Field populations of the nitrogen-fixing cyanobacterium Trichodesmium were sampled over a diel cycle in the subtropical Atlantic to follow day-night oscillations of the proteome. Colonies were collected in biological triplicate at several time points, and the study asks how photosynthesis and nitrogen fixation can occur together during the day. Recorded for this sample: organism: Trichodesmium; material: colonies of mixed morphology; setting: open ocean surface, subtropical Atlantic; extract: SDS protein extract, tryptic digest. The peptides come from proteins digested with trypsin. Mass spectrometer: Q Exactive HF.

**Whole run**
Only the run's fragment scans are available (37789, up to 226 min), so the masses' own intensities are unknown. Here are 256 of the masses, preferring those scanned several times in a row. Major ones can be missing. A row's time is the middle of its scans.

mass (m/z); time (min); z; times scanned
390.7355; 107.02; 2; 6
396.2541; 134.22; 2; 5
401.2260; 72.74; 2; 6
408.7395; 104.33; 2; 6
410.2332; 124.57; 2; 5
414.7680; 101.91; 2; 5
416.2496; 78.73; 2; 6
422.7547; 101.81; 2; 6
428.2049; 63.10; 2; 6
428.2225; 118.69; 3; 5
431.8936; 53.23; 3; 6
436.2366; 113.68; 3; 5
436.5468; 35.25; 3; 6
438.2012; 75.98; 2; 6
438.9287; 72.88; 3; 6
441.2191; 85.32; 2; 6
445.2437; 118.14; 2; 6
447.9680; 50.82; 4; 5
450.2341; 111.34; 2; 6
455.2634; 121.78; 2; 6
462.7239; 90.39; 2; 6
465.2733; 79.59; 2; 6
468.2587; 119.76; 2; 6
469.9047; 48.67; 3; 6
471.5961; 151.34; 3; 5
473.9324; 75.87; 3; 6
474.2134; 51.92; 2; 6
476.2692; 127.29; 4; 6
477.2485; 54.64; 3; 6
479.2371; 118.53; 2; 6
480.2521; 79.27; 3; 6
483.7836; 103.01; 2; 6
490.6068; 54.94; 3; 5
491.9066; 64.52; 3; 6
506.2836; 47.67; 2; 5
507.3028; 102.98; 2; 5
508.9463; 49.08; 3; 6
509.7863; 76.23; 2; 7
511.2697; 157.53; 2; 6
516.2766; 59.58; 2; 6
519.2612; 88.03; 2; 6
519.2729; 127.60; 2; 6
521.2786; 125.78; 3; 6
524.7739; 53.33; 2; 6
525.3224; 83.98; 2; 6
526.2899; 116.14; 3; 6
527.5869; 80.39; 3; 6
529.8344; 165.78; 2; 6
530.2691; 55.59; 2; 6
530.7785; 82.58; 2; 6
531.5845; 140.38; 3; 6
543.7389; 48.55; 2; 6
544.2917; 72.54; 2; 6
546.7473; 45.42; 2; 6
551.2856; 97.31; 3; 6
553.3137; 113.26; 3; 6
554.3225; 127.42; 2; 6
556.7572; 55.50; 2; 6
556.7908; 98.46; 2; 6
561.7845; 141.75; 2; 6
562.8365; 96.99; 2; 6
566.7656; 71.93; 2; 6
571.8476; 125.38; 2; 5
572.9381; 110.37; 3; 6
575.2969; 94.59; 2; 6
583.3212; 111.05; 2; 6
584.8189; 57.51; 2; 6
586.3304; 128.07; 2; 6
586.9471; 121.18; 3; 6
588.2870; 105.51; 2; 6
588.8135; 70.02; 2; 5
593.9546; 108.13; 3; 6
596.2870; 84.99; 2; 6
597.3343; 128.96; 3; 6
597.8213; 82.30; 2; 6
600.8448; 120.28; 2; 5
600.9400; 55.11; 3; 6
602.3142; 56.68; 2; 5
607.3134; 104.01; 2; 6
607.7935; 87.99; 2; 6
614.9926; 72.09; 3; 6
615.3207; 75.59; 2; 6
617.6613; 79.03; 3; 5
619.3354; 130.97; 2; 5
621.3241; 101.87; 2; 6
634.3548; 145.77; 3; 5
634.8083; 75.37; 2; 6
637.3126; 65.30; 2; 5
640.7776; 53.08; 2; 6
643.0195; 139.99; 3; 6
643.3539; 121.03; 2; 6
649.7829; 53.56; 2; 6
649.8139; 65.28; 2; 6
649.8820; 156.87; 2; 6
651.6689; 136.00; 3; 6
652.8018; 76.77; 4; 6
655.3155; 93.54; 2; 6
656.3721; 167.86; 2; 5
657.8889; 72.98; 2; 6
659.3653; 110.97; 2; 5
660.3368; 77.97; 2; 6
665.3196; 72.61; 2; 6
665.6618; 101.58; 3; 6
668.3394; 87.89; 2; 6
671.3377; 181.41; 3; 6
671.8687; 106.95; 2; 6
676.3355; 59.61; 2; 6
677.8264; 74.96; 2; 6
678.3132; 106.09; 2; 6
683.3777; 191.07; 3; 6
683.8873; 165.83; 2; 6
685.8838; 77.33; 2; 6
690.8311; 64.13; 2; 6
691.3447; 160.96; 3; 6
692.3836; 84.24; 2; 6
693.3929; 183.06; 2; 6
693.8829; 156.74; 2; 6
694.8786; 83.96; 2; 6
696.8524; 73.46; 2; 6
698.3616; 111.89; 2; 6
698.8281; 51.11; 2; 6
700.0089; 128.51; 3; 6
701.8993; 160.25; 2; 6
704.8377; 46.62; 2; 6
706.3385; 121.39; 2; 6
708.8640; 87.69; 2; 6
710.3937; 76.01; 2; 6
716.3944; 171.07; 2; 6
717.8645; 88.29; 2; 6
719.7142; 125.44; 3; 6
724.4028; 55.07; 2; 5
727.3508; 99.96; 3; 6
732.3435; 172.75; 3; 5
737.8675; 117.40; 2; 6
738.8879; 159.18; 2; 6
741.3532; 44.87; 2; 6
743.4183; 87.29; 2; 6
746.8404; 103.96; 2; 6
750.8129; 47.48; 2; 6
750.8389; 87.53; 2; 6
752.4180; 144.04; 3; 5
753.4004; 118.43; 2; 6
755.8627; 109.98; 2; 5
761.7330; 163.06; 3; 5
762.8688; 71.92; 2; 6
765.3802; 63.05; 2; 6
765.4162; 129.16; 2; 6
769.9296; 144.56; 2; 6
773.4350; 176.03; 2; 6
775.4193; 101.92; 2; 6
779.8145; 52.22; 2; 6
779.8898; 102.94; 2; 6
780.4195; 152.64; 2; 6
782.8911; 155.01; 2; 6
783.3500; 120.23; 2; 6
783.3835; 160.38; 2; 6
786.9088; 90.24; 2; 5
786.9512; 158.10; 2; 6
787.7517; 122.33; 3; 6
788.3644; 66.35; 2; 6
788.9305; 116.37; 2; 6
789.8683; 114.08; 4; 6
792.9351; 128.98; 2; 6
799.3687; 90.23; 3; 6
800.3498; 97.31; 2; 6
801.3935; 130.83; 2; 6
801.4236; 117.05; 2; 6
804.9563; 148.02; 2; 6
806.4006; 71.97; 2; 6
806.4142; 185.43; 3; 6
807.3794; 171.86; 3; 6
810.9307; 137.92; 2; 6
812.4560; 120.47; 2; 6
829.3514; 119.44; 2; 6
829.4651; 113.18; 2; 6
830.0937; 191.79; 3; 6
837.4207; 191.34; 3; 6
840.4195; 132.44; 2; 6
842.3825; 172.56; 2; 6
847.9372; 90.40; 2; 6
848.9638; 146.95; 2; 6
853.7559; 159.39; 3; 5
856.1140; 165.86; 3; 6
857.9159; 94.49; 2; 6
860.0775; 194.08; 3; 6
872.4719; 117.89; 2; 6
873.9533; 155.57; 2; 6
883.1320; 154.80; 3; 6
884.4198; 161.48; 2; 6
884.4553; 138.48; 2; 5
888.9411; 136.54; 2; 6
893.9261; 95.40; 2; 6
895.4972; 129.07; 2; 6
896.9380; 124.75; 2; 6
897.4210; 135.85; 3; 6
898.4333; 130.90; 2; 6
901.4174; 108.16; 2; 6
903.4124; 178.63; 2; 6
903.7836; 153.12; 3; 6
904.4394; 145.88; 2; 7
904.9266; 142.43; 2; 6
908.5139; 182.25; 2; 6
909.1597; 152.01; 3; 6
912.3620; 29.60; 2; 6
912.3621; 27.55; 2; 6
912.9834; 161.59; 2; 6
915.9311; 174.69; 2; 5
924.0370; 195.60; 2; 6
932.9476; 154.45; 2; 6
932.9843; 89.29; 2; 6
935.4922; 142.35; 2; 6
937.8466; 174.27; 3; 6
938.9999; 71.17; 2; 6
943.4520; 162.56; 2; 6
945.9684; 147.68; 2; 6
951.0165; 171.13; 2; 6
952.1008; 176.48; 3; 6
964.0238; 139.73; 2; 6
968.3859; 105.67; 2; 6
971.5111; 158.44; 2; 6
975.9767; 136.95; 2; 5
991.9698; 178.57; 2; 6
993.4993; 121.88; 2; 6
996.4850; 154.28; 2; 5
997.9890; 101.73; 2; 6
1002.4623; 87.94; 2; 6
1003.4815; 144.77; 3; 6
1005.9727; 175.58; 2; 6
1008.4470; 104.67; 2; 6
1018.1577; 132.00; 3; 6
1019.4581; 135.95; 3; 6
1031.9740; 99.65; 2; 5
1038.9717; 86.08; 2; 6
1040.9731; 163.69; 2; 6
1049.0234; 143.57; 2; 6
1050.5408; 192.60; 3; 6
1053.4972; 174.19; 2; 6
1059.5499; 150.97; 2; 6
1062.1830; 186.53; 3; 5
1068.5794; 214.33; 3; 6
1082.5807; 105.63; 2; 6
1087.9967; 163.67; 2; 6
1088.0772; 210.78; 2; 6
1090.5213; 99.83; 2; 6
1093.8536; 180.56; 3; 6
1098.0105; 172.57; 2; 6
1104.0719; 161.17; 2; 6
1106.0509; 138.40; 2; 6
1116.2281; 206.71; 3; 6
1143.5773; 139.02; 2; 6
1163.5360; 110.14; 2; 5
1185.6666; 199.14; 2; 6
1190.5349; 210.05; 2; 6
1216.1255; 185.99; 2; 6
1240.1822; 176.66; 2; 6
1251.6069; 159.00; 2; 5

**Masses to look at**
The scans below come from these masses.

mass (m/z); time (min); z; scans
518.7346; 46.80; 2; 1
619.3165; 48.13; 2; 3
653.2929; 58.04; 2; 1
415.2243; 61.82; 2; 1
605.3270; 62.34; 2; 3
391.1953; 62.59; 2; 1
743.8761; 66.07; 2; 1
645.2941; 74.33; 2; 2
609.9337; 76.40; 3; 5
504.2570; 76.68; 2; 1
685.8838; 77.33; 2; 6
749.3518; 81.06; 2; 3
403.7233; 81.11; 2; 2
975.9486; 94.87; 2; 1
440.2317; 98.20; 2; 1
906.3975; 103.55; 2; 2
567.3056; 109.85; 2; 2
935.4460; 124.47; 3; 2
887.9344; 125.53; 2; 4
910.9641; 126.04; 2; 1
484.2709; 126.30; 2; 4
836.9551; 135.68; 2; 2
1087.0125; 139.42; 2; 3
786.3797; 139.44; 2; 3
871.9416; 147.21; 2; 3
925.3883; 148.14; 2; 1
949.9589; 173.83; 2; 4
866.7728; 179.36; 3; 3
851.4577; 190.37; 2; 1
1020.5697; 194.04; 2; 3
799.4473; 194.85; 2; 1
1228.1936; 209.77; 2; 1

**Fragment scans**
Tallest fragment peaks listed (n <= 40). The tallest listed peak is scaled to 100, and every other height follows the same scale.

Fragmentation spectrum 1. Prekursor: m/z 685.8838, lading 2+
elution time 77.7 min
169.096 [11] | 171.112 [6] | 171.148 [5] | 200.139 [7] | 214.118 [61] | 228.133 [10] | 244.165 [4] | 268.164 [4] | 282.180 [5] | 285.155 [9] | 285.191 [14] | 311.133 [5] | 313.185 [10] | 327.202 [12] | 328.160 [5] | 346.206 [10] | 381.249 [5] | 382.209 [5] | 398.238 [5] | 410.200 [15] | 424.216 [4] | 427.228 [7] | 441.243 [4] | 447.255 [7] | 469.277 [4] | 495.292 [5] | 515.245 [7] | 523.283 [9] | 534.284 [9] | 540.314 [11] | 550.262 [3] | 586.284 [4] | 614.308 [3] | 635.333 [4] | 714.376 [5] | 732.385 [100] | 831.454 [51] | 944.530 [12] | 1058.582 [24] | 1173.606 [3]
Possible identities:
1) AAAVNIVPTSTGAAK (secure)
Fragment ions:
346.206 → y4
447.255 → y5 +T
534.284 → y6 +S
635.333 → y7 +T
732.385 → y8 +P
831.454 → y9 +V
944.530 → y10 +I
1058.582 → y11 +N
214.118 → b3 +AAA
313.185 → b4 +V
427.228 → b5 +N
540.314 → b6 +I
200.139 → y2-18
714.376 → y8-18
410.200 → b5-17
523.283 → b6-17
285.191 → a4
171.112 → int. AV
228.133 → int. NI
285.155 → int. AVN
327.202 → int. VNI
398.238 → int. AVNI
515.245 → int. PTSTGA

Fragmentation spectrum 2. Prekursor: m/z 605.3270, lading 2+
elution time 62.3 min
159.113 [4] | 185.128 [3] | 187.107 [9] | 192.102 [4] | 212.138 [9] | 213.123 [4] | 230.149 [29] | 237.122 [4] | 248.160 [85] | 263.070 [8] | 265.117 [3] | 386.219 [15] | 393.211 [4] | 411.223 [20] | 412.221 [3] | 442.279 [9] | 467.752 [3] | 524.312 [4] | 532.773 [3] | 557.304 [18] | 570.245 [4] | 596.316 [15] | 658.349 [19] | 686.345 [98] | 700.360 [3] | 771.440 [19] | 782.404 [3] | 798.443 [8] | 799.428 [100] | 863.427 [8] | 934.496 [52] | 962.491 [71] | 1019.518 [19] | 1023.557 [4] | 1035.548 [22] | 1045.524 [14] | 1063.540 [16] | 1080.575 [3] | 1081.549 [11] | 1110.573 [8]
Possible identities:
1) VSVRDEIYTK (secure)
Fragment ions:
248.160 → y2 +TK
411.223 → y3 +Y
524.312 → y4 +I
1110.573 → y9
187.107 → b2 +VS
442.279 → b4 +VR
557.304 → b5 +D
686.345 → b6 +E
799.428 → b7 +I
962.491 → b8 +Y
1063.540 → b9 +T
230.149 → y2-18
393.211 → y3-18
782.404 → b7-17
1045.524 → b9-18
159.113 → a2
658.349 → a6
771.440 → a7
934.496 → a8
1035.548 → a9
596.316 → precursor-18^2+
237.122 → int. YT-28
265.117 → int. YT

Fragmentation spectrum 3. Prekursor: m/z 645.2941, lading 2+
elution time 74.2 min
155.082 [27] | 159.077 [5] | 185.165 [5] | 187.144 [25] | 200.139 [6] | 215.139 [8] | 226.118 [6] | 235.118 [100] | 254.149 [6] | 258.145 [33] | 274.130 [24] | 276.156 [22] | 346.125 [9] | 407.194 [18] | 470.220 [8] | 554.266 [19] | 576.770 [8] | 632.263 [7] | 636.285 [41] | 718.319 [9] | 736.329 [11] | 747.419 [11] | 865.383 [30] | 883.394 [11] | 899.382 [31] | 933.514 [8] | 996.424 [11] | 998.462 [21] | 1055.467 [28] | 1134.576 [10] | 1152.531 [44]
Possible identities:
1) HPGVTDEFMEK (secure)
Fragment ions:
276.156 → y2 +EK
407.194 → y3 +M
554.266 → y4 +F
899.382 → y7 +TDE
998.462 → y8 +V
1055.467 → y9 +G
1152.531 → y10 +P
576.770 → y10^2+
235.118 → b2 +HP
736.329 → b7
883.394 → b8 +F
258.145 → y2-18
274.130 → b3-18
718.319 → b7-18
865.383 → b8-18
996.424 → b9-18
636.285 → precursor-18^2+
155.082 → int. PG
254.149 → int. PGV
346.125 → int. TDE

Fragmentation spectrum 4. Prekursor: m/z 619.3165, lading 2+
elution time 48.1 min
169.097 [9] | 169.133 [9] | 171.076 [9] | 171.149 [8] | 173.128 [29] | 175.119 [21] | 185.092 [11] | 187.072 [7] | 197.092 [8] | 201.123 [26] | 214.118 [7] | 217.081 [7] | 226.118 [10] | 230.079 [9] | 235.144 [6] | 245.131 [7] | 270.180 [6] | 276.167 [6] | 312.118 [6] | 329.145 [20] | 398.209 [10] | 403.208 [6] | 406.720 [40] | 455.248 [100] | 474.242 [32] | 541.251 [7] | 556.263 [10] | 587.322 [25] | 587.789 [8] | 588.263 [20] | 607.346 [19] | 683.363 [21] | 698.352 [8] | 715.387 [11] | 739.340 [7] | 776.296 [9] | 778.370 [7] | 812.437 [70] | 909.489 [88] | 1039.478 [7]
Possible identities:
1) VNDPPQLANNR (secure)
Fragment ions:
175.119 → y1 +R
403.208 → y3 +NN
474.242 → y4 +A
587.322 → y5 +L
715.387 → y6 +Q
812.437 → y7 +P
406.720 → y7^2+
909.489 → y8 +P
455.248 → y8^2+
214.118 → b2 +VN
329.145 → b3 +D
698.352 → y6-17
398.209 → y7-17^2+
197.092 → b2-17
312.118 → b3-17
226.118 → int. PQ
230.079 → int. ND

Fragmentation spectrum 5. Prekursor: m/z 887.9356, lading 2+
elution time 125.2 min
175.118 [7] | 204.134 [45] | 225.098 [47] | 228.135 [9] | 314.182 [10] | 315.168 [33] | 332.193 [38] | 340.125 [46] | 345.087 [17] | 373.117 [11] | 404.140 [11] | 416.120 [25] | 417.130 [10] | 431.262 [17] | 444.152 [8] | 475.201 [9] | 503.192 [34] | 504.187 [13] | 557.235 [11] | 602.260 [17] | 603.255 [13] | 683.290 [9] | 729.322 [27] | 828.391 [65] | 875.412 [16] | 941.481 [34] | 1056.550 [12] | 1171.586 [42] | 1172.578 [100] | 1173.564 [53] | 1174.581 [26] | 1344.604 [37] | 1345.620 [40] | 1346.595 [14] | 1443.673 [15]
Possible identities:
1) M(ox)QD(-h2o)AITAVINSSDVQGK (probable)
Fragment ions:
204.134 → y2 +GK
332.193 → y3 +Q
431.262 → y4 +V
373.117 → b3 +M(ox)QD(-h2o)
444.152 → b4 +A
557.235 → b5 +I
729.322 → b7 +TA
828.391 → b8 +V
941.481 → b9 +I
1344.604 → b13
1443.673 → b14 +V
314.182 → y3-18
315.168 → y3-17
404.140 → int. NSSD

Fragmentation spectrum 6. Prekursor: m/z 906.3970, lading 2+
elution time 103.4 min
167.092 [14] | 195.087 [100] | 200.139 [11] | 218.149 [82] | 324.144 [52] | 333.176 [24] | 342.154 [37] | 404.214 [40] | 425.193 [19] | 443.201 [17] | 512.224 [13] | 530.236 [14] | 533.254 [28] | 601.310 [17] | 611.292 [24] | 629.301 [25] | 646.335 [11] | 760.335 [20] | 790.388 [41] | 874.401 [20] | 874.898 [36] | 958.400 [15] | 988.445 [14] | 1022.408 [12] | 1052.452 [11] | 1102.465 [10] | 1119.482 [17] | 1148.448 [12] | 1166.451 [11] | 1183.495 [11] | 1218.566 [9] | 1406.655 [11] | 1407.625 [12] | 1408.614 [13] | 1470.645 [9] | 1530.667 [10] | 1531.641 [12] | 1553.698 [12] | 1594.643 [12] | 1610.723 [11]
Possible identities:
1) HGFTSVMM(ox)DGSLEADAK (secure)
Fragment ions:
218.149 → y2 +AK
333.176 → y3 +D
404.214 → y4 +A
533.254 → y5 +E
646.335 → y6 +L
790.388 → y8 +GS
1052.452 → y10 +M(ox)D
1183.495 → y11 +M
1470.645 → y14 +TSV
195.087 → b2 +HG
342.154 → b3 +F
443.201 → b4 +T
530.236 → b5 +S
629.301 → b6 +V
760.335 → b7 +M
1022.408 → b9 +M(ox)D
1166.451 → b11 +GS
1594.643 → b15
200.139 → y2-18
1218.566 → y12-64
1610.723 → y16-64
324.144 → b3-18
425.193 → b4-18
512.224 → b5-18
611.292 → b6-18
958.400 → b9-64
1102.465 → b11-64
1148.448 → b11-18
167.092 → a2
601.310 → a6
874.401 → precursor-64^2+
874.898 → precursor-64^2+ 13C

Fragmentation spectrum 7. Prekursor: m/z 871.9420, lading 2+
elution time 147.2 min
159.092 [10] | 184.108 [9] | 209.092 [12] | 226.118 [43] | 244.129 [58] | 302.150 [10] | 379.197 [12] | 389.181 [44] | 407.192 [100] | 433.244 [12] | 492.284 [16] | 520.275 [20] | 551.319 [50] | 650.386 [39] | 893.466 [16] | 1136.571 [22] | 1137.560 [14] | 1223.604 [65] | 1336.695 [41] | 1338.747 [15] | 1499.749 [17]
Possible identities:
1) DKYISGWQDVGTFVK (secure)
Fragment ions:
551.319 → y5
650.386 → y6 +V
893.466 → y8 +QD
1136.571 → y10 +GW
1223.604 → y11 +S
1336.695 → y12 +I
1499.749 → y13 +Y
244.129 → b2 +DK
407.192 → b3 +Y
520.275 → b4 +I
226.118 → b2-18
389.181 → b3-18
379.197 → a3
492.284 → a4
159.092 → W immonium

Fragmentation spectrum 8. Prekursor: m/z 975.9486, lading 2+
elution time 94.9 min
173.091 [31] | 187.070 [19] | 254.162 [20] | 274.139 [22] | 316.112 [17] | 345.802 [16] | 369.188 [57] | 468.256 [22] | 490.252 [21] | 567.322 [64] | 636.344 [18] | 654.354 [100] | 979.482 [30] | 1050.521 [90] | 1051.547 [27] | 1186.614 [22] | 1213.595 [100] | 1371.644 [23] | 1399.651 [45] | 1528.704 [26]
Possible identities:
1) RPDVVSPGGNAYGEEMTAT (secure)
Fragment ions:
254.162 → b2 +RP
369.188 → b3 +D
468.256 → b4 +V
567.322 → b5 +V
654.354 → b6 +S
979.482 → b10
490.252 → b10^2+
1050.521 → b11 +A
1213.595 → b12 +Y
1399.651 → b14 +GE
1528.704 → b15 +E
173.091 → y2-18
274.139 → y3-18
636.344 → b6-18
187.070 → int. GE
316.112 → int. GEE

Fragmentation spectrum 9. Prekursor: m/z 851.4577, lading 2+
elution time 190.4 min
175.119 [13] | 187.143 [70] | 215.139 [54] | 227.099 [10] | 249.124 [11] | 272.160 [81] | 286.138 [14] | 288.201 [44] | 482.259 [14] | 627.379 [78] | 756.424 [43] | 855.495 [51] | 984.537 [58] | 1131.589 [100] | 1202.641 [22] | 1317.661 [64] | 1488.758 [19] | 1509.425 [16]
Possible identities:
1) TLGLDAFEVEPLELR (secure)
Fragment ions:
175.119 → y1 +R
288.201 → y2 +L
627.379 → y5 +PLE
756.424 → y6 +E
855.495 → y7 +V
984.537 → y8 +E
1131.589 → y9 +F
1202.641 → y10 +A
1317.661 → y11 +D
215.139 → b2 +TL
272.160 → b3 +G
482.259 → b5-18
187.143 → a2
286.138 → int. GLD

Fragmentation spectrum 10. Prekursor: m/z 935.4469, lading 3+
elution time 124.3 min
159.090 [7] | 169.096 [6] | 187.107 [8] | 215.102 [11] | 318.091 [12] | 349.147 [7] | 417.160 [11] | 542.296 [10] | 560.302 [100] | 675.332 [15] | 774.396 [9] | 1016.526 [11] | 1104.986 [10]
Possible identities:
1) VDSDLDDTLIDKENQSEIVDPTTNK (probable)
Fragment ions:
560.302 → y5
675.332 → y6 +D
774.396 → y7 +V
1016.526 → y9 +EI
215.102 → b2 +VD
417.160 → b4 +SD
542.296 → y5-18
187.107 → a2
318.091 → int. DSD

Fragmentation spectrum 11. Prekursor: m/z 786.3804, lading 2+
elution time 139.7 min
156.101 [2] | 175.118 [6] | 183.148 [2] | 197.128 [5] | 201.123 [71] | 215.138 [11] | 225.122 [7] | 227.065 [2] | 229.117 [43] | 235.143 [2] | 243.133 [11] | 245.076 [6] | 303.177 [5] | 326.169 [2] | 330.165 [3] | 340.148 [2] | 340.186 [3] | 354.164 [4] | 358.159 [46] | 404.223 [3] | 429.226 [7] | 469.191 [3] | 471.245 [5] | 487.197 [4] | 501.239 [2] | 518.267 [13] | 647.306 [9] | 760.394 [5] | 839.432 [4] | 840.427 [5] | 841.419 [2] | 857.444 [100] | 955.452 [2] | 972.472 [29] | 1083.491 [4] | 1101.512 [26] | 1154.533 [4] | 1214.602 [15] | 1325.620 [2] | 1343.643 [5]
Possible identities:
1) DIELEDPLENTGAR (secure)
Fragment ions:
175.118 → y1 +R
303.177 → y3 +GA
404.223 → y4 +T
518.267 → y5 +N
647.306 → y6 +E
760.394 → y7 +L
857.444 → y8 +P
429.226 → y8^2+
972.472 → y9 +D
1101.512 → y10 +E
1214.602 → y11 +L
1343.643 → y12 +E
229.117 → b2 +DI
358.159 → b3 +E
471.245 → b4 +L
501.239 → y5-17
839.432 → y8-18
840.427 → y8-17
955.452 → y9-17
1325.620 → y12-18
340.148 → b3-18
201.123 → a2
330.165 → a3
215.138 → int. IE-28
225.122 → int. IE-18
227.065 → int. ED-18
243.133 → int. IE
245.076 → int. ED
326.169 → int. DPL
340.186 → int. PLE

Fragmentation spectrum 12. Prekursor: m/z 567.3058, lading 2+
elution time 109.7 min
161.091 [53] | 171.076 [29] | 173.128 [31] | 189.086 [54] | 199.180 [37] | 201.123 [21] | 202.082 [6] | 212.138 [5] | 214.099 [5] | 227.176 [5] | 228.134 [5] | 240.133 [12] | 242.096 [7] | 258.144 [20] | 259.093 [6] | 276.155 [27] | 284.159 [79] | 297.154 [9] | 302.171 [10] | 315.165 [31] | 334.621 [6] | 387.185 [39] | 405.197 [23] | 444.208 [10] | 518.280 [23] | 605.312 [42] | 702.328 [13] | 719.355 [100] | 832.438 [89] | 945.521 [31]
Possible identities:
1) TSLINSLEEK (secure)
Fragment ions:
276.155 → y2 +EK
405.197 → y3 +E
518.280 → y4 +L
605.312 → y5 +S
719.355 → y6 +N
832.438 → y7 +I
945.521 → y8 +L
189.086 → b2 +TS
302.171 → b3 +L
258.144 → y2-18
387.185 → y3-18
702.328 → y6-17
171.076 → b2-18
284.159 → b3-18
161.091 → a2
173.128 → int. SL-28
199.180 → int. LI-28
201.123 → int. SL
202.082 → int. NS
227.176 → int. LI
228.134 → int. IN
259.093 → int. EE
297.154 → int. INS-18
315.165 → int. INS
444.208 → int. NSLE

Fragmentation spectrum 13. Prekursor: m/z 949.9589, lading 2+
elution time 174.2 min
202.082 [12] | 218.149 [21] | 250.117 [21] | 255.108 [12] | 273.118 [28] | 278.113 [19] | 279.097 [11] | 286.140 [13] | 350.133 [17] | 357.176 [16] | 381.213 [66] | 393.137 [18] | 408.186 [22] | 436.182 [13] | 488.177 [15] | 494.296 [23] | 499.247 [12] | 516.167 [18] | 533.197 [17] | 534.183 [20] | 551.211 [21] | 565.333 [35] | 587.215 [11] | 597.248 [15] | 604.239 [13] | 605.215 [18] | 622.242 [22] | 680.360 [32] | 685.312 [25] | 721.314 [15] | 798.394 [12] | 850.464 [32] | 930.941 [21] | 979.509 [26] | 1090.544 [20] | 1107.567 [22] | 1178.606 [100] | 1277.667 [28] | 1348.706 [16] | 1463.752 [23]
Possible identities:
1) ASNYDAVAQEAVDAIYAK (secure)
Fragment ions:
218.149 → y2 +AK
381.213 → y3 +Y
494.296 → y4 +I
565.333 → y5 +A
680.360 → y6 +D
850.464 → y8 +AV
979.509 → y9 +E
1107.567 → y10 +Q
1178.606 → y11 +A
1277.667 → y12 +V
1348.706 → y13 +A
273.118 → b3 +ASN
436.182 → b4 +Y
551.211 → b5 +D
622.242 → b6 +A
721.314 → b7 +V
1090.544 → y10-17
255.108 → b3-18
533.197 → b5-18
534.183 → b5-17
604.239 → b6-18
605.215 → b6-17
408.186 → a4
202.082 → int. SN
250.117 → int. NY-28
278.113 → int. NY
279.097 → int. YD
286.140 → int. DAV
350.133 → int. YDA
357.176 → int. DAVA
393.137 → int. NYD

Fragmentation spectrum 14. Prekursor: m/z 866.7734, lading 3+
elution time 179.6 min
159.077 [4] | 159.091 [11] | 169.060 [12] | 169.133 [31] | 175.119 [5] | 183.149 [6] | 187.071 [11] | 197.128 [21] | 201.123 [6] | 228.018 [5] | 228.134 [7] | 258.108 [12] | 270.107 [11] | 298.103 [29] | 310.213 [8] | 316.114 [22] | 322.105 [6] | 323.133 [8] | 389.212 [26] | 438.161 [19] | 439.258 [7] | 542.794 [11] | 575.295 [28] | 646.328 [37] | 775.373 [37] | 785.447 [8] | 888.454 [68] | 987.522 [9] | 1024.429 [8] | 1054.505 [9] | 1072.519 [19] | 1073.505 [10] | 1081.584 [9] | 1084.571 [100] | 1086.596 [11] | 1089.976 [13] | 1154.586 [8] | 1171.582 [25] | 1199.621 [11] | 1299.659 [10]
Possible identities:
1) EGEASLEDKIVQTNPVLEAWGNAK (secure)
Fragment ions:
389.212 → y4
575.295 → y5 +W
646.328 → y6 +A
775.373 → y7 +E
888.454 → y8 +L
987.522 → y9 +V
1084.571 → y10 +P
542.794 → y10^2+
187.071 → b2 +EG
316.114 → b3 +E
1072.519 → b10
1171.582 → b11 +V
201.123 → y2-17
169.060 → b2-18
298.103 → b3-18
1054.505 → b10-18
159.077 → a2
1299.659 → precursor^2+
169.133 → int. PV-28
197.128 → int. PV
228.134 → int. VQ
258.108 → int. GEA
310.213 → int. PVL
439.258 → int. PVLE
159.091 → W immonium

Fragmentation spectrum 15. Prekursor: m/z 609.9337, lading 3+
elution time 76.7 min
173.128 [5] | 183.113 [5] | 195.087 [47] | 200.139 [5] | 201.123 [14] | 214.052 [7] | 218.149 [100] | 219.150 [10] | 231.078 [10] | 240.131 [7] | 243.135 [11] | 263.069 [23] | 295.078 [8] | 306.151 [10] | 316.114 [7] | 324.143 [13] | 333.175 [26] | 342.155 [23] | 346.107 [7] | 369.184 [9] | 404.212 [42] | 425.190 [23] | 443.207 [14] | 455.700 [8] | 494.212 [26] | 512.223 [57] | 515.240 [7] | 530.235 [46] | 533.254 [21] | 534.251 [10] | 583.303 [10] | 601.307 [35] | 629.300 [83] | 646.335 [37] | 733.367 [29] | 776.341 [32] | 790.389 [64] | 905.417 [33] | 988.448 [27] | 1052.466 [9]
Relative to scan 6, the neutral mass is about 16.00 Da heavier. Shared peaks include scan 6's b6, y2, y3, y4, y5, y6, y8 and y10. Moved by the same mass: scan 6's b7 to 776.341.
Possible identities:
1) HGFTSVM(ox)M(ox)DGSLEADAK (secure)
Fragment ions:
218.149 → y2 +AK
333.175 → y3 +D
404.212 → y4 +A
533.254 → y5 +E
646.335 → y6 +L
733.367 → y7 +S
790.389 → y8 +G
905.417 → y9 +D
1052.466 → y10 +M(ox)
195.087 → b2 +HG
342.155 → b3 +F
443.207 → b4 +T
530.235 → b5 +S
629.300 → b6 +V
776.341 → b7 +M(ox)
200.139 → y2-18
201.123 → y2-17
515.240 → y5-18
988.448 → y10-64
324.143 → b3-18
425.190 → b4-18
512.223 → b5-18
306.151 → b6-18^2+
601.307 → a6
243.135 → int. LE
263.069 → int. M(ox)D
295.078 → int. M(ox)M(ox)
316.114 → int. EAD

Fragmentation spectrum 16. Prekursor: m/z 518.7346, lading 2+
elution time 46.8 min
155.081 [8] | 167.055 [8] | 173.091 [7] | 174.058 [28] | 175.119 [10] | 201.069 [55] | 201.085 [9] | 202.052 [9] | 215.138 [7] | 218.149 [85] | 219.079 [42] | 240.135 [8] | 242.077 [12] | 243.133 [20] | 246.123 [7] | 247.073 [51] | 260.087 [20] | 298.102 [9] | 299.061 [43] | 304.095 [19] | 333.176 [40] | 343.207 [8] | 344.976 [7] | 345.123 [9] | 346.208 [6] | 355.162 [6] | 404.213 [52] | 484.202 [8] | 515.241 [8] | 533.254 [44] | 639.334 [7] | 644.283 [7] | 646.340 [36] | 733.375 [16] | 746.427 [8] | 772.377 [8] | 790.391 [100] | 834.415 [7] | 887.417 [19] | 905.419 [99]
Against scan 6, this peptide measures about 775.32 Da lighter. Shared peaks include that scan's y2, y3, y4, y5, y6 and y8.
Possible identities:
1) MDGSLEADAK (secure)
Fragment ions:
218.149 → y2 +AK
333.176 → y3 +D
404.213 → y4 +A
533.254 → y5 +E
646.340 → y6 +L
733.375 → y7 +S
790.391 → y8 +G
905.419 → y9 +D
247.073 → b2 +MD
304.095 → b3 +G
515.241 → y5-18
772.377 → y8-18
219.079 → a2
173.091 → int. EA-28
201.085 → int. EA
215.138 → int. LE-28
242.077 → int. DGS-18
243.133 → int. LE
260.087 → int. DGS

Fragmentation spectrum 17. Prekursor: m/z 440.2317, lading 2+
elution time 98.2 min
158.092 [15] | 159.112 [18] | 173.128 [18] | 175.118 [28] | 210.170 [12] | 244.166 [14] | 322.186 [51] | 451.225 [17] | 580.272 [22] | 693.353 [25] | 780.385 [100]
Possible identities:
1) VSLEEFR (secure)
Fragment ions:
175.118 → y1 +R
322.186 → y2 +F
451.225 → y3 +E
580.272 → y4 +E
693.353 → y5 +L
780.385 → y6 +S
158.092 → y1-17
159.112 → a2

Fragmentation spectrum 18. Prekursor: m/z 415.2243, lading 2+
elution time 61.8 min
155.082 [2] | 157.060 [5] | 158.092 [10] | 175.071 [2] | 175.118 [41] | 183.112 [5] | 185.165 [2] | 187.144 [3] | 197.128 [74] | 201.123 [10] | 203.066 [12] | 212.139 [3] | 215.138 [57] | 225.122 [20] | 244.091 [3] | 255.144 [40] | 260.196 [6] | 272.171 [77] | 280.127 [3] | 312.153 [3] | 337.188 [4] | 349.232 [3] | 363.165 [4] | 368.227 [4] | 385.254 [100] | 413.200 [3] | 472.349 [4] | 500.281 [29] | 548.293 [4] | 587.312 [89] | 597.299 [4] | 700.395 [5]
Possible identities:
1) ELSDPLR (uncertain)
2) ELSDLPR (outside chance)
3) ELSDIPR (outside chance)
Fragment ions under the best match:
175.118 → y1 +R
385.254 → y3 +PL
500.281 → y4 +D
587.312 → y5 +S
700.395 → y6 +L
158.092 → y1-17
368.227 → y3-17
225.122 → b2-18
312.153 → b3-18
215.138 → a2
175.071 → int. SD-28
183.112 → int. LS-18
201.123 → int. LS
203.066 → int. SD
413.200 → int. LSDP

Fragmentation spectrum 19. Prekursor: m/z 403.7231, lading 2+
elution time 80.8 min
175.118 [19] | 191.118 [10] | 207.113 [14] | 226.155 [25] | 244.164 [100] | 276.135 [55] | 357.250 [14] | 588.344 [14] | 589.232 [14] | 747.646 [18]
Possible identities:
1) M(ox)KSSLPK (outside chance)
Fragment ions:
244.164 → y2 +PK
357.250 → y3 +L
276.135 → b2 +M(ox)K
226.155 → y2-18

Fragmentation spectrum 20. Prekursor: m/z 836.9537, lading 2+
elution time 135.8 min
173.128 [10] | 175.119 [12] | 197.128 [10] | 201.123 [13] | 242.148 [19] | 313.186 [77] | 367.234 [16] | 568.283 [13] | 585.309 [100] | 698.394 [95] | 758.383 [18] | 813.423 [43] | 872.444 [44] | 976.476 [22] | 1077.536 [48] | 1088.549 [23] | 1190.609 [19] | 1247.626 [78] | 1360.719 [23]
Possible identities:
1) IAQLGLTYDIPGQQR (secure)
Fragment ions:
175.119 → y1 +R
585.309 → y5
698.394 → y6 +I
813.423 → y7 +D
976.476 → y8 +Y
1077.536 → y9 +T
1190.609 → y10 +L
1247.626 → y11 +G
1360.719 → y12 +L
313.186 → b3 +IAQ
568.283 → y5-17
242.148 → int. QL

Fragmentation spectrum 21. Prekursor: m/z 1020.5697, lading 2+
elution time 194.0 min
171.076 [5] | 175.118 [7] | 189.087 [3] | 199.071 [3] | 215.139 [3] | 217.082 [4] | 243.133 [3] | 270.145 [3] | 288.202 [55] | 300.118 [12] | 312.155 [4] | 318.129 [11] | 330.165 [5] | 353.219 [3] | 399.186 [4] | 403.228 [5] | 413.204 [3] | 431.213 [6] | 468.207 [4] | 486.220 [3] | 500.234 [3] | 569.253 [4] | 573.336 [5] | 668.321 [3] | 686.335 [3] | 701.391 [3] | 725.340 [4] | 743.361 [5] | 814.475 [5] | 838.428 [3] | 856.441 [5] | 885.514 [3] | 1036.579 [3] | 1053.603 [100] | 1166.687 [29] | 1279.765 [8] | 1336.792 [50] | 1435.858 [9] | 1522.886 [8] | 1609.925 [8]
Possible identities:
1) TSELSSVGLLPAALQGIDIR (secure)
Fragment ions:
175.118 → y1 +R
288.202 → y2 +I
403.228 → y3 +D
573.336 → y5 +GI
701.391 → y6 +Q
814.475 → y7 +L
885.514 → y8 +A
1053.603 → y10 +PA
1166.687 → y11 +L
1279.765 → y12 +L
1336.792 → y13 +G
1435.858 → y14 +V
1522.886 → y15 +S
1609.925 → y16 +S
189.087 → b2 +TS
318.129 → b3 +E
431.213 → b4 +L
1036.579 → y10-17
171.076 → b2-18
300.118 → b3-18
413.204 → b4-18
500.234 → b5-18
686.335 → b7-18
743.361 → b8-18
856.441 → b9-18
199.071 → int. SE-18
215.139 → int. EL-28
217.082 → int. SE
243.133 → int. EL
312.155 → int. SEL-18
330.165 → int. SEL
353.219 → int. LPAA

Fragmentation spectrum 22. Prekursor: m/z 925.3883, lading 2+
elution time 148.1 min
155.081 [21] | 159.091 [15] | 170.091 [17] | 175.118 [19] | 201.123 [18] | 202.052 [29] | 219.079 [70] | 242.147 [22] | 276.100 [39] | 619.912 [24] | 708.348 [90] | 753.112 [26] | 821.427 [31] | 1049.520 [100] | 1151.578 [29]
Possible identities:
1) AM(ox)GYDSC(cam)PMIGFDIEK (probable)
Fragment ions:
708.348 → y6
821.427 → y7 +I
1049.520 → y9 +PM
219.079 → b2 +AM(ox)
276.100 → b3 +G
155.081 → b2-64

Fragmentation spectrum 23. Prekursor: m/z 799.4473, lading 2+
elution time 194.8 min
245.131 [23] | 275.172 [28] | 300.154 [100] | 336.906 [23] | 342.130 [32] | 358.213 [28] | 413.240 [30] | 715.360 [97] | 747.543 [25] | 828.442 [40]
Possible identities:
1) ADLIMILLPDEVQK (probable)
Fragment ions:
275.172 → y2 +QK
715.360 → y6
828.442 → y7 +L
300.154 → b3 +ADL
413.240 → b4 +I
245.131 → int. IM
342.130 → int. PDE
358.213 → int. LIM

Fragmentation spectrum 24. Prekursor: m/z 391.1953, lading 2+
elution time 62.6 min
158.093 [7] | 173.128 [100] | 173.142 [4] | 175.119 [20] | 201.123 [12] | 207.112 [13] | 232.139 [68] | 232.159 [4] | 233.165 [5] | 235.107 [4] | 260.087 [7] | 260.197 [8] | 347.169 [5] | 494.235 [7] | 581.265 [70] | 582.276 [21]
Possible identities:
1) SISFDGR (secure)
Fragment ions:
175.119 → y1 +R
232.139 → y2 +G
347.169 → y3 +D
494.235 → y4 +F
581.265 → y5 +S
201.123 → b2 +SI
158.093 → y1-17
173.128 → a2
207.112 → int. SF-28
235.107 → int. SF

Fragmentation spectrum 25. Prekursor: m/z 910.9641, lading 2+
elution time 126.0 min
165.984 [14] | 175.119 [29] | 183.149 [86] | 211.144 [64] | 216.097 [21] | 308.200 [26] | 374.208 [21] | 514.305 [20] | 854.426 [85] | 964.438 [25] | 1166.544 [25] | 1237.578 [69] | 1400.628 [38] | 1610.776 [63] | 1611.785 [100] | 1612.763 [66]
Possible identities:
1) LPPLYATTEEGAQFQR (secure)
Fragment ions:
175.119 → y1 +R
964.438 → y8
1166.544 → y10 +TT
1237.578 → y11 +A
1400.628 → y12 +Y
1610.776 → y14 +PL
854.426 → y15^2+ +P
211.144 → b2 +LP
308.200 → b3 +P
183.149 → a2
374.208 → int. PLY
1611.785 → y14 13C

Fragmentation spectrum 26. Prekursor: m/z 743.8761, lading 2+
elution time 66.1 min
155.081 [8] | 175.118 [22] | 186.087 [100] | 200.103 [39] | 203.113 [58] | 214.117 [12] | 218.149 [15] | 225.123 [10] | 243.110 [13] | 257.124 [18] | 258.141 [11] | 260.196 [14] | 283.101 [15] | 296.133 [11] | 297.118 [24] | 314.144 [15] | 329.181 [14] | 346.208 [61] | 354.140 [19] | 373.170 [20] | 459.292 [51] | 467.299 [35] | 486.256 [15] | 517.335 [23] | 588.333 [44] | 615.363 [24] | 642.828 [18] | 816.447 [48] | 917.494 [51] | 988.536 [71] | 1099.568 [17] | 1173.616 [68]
Possible identities:
1) GGAQGQATDIEIQAK (secure)
Fragment ions:
218.149 → y2 +AK
346.208 → y3 +Q
459.292 → y4 +I
588.333 → y5 +E
816.447 → y7 +DI
917.494 → y8 +T
988.536 → y9 +A
1173.616 → y11 +GQ
186.087 → b3 +GGA
314.144 → b4 +Q
329.181 → y3-17
486.256 → y9-17^2+
1099.568 → y10-17
642.828 → y12-17^2+
296.133 → b4-18
297.118 → b4-17
354.140 → b5-17
200.103 → int. AQ
257.124 → int. GAQ

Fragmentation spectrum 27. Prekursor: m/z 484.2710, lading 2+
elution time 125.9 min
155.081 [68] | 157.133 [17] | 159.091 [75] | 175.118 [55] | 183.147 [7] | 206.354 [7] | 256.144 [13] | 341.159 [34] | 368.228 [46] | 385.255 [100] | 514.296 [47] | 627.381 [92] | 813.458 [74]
Possible identities:
1) GPWLEPLR (secure)
Fragment ions:
175.118 → y1 +R
385.255 → y3 +PL
514.296 → y4 +E
627.381 → y5 +L
813.458 → y6 +W
155.081 → b2 +GP
341.159 → b3 +W
368.228 → y3-17
159.091 → W immonium

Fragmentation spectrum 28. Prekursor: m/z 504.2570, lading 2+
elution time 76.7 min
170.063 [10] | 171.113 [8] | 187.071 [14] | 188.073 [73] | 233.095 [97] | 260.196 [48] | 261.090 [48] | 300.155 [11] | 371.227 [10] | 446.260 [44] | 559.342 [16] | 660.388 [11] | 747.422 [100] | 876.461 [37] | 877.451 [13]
Possible identities:
1) MESTIEGLK (uncertain)
2) MESTLGELK (outside chance)
More than one sequence is compatible with the scan.
Fragment ions under the best match:
260.196 → y2 +LK
446.260 → y4 +EG
559.342 → y5 +I
660.388 → y6 +T
747.422 → y7 +S
876.461 → y8 +E
261.090 → b2 +ME
233.095 → a2
171.113 → int. GL
187.071 → int. EG
300.155 → int. IEG

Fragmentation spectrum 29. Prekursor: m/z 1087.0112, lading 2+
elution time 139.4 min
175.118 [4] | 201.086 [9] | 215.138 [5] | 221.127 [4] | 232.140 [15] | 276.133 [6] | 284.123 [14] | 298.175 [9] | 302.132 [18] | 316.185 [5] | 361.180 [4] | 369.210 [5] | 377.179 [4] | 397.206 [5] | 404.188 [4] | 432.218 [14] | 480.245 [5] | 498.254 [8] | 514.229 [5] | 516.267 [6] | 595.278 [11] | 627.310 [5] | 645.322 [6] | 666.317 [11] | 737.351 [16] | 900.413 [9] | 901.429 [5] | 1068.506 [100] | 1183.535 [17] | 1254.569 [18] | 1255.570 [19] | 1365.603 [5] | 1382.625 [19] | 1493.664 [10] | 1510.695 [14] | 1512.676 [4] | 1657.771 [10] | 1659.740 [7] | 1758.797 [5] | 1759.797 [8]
Possible identities:
1) AETLTFQQADPAYAAYAEGR (secure)
Fragment ions:
175.118 → y1 +R
232.140 → y2 +G
361.180 → y3 +E
432.218 → y4 +A
595.278 → y5 +Y
666.317 → y6 +A
737.351 → y7 +A
900.413 → y8 +Y
1068.506 → y10 +PA
1183.535 → y11 +D
1254.569 → y12 +A
1382.625 → y13 +Q
1510.695 → y14 +Q
1657.771 → y15 +F
1758.797 → y16 +T
201.086 → b2 +AE
302.132 → b3 +T
516.267 → b5 +LT
1365.603 → y13-17
1493.664 → y14-17
284.123 → b3-18
397.206 → b4-18
498.254 → b5-18
645.322 → b6-18
901.429 → b8-18
215.138 → int. TL
276.133 → int. FQ
298.175 → int. TLT-18
316.185 → int. TLT
377.179 → int. TFQ
404.188 → int. FQQ
1255.570 → y12 13C
1759.797 → y16 13C

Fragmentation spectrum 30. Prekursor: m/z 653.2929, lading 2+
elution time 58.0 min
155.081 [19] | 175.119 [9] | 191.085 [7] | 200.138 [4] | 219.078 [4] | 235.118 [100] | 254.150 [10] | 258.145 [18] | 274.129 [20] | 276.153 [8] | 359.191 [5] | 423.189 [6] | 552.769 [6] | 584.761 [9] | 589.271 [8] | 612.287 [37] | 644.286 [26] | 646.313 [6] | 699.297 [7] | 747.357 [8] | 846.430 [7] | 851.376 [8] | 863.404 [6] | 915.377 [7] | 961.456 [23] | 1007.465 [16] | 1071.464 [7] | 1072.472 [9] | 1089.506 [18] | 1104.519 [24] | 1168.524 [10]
Relative to scan 3, the neutral mass is about 16.00 Da heavier. Recurring here: that scan's b2 and y2. Moved by the same mass, divided by the ion's charge: scan 3's y3 to 423.189, y7 to 915.377, y9 to 1071.464, y10 to 1168.524, y10^2+ to 584.761.
Possible identities:
1) HPGVTDEFM(ox)EK (secure)
Fragment ions:
276.153 → y2 +EK
423.189 → y3 +M(ox)
699.297 → y5 +EF
915.377 → y7 +TD
1071.464 → y9 +GV
1168.524 → y10 +P
584.761 → y10^2+
235.118 → b2 +HP
258.145 → y2-18
359.191 → y3-64
851.376 → y7-64
1007.465 → y9-64
1104.519 → y10-64
274.129 → b3-18
589.271 → b6-18
644.286 → precursor-18^2+
155.081 → int. PG
254.150 → int. PGV
1072.472 → y9 13C

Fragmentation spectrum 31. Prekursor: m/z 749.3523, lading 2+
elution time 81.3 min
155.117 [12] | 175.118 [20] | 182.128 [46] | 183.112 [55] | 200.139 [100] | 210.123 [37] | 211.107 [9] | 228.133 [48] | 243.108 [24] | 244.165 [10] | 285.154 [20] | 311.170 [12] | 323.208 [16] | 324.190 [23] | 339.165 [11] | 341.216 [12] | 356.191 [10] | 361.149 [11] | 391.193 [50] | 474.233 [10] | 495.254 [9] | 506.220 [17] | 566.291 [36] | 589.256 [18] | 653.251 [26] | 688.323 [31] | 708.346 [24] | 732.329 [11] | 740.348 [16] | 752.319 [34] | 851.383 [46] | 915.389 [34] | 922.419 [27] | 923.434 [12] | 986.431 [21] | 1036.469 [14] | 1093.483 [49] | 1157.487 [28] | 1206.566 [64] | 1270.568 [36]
Possible identities:
1) QVLGNDYVM(ox)ASER (probable)
Fragment ions:
175.118 → y1 +R
391.193 → y3 +SE
986.431 → y8
1157.487 → y10 +GN
1270.568 → y11 +L
228.133 → b2 +QV
341.216 → b3 +L
1036.469 → b9
922.419 → y8-64
1093.483 → y10-64
1206.566 → y11-64
210.123 → b2-18
211.107 → b2-17
323.208 → b3-18
324.190 → b3-17
495.254 → b5-17
200.139 → a2
740.348 → precursor-18^2+
285.154 → int. LGN

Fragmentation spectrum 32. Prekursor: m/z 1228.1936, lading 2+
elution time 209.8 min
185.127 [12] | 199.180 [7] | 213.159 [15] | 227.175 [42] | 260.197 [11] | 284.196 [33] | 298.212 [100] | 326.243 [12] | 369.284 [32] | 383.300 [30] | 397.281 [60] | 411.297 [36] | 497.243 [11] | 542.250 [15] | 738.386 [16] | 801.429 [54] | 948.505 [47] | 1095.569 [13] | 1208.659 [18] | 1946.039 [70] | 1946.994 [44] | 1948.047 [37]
Possible identities:
1) ILALVPGGIGDQILFFPTLDDLK (probable)
Fragment ions:
260.197 → y2 +LK
801.429 → y7
948.505 → y8 +F
1095.569 → y9 +F
1208.659 → y10 +L
1946.039 → y18
227.175 → b2 +IL
298.212 → b3 +A
411.297 → b4 +L
199.180 → a2
383.300 → a4
185.127 → int. LA
213.159 → int. LV
284.196 → int. ALV
397.281 → int. LALV

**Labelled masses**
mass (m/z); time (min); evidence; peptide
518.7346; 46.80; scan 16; MDGSLEADAK
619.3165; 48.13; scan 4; VNDPPQLANNR
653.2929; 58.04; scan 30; HPGVTDEFM(ox)EK
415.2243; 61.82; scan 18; ELSDPLR (only a guess)
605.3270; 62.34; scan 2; VSVRDEIYTK
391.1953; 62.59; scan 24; SISFDGR
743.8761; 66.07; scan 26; GGAQGQATDIEIQAK
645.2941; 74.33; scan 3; HPGVTDEFMEK
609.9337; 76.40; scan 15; HGFTSVM(ox)M(ox)DGSLEADAK
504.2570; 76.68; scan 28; MESTIEGLK (uncertain)
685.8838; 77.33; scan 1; AAAVNIVPTSTGAAK
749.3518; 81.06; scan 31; QVLGNDYVM(ox)ASER
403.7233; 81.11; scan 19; M(ox)KSSLPK (only a guess)
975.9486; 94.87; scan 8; RPDVVSPGGNAYGEEMTAT
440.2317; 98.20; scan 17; VSLEEFR
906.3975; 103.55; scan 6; HGFTSVMM(ox)DGSLEADAK
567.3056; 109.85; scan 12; TSLINSLEEK
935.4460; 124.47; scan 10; VDSDLDDTLIDKENQSEIVDPTTNK
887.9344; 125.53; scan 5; M(ox)QD(-h2o)AITAVINSSDVQGK
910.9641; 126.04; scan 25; LPPLYATTEEGAQFQR
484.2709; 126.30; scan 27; GPWLEPLR
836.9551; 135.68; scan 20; IAQLGLTYDIPGQQR
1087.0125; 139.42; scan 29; AETLTFQQADPAYAAYAEGR
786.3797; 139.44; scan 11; DIELEDPLENTGAR
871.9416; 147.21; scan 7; DKYISGWQDVGTFVK
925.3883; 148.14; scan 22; AM(ox)GYDSC(cam)PMIGFDIEK
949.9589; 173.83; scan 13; ASNYDAVAQEAVDAIYAK
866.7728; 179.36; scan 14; EGEASLEDKIVQTNPVLEAWGNAK
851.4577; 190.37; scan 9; TLGLDAFEVEPLELR
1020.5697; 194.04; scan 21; TSELSSVGLLPAALQGIDIR
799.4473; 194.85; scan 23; ADLIMILLPDEVQK
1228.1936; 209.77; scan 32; ILALVPGGIGDQILFFPTLDDLK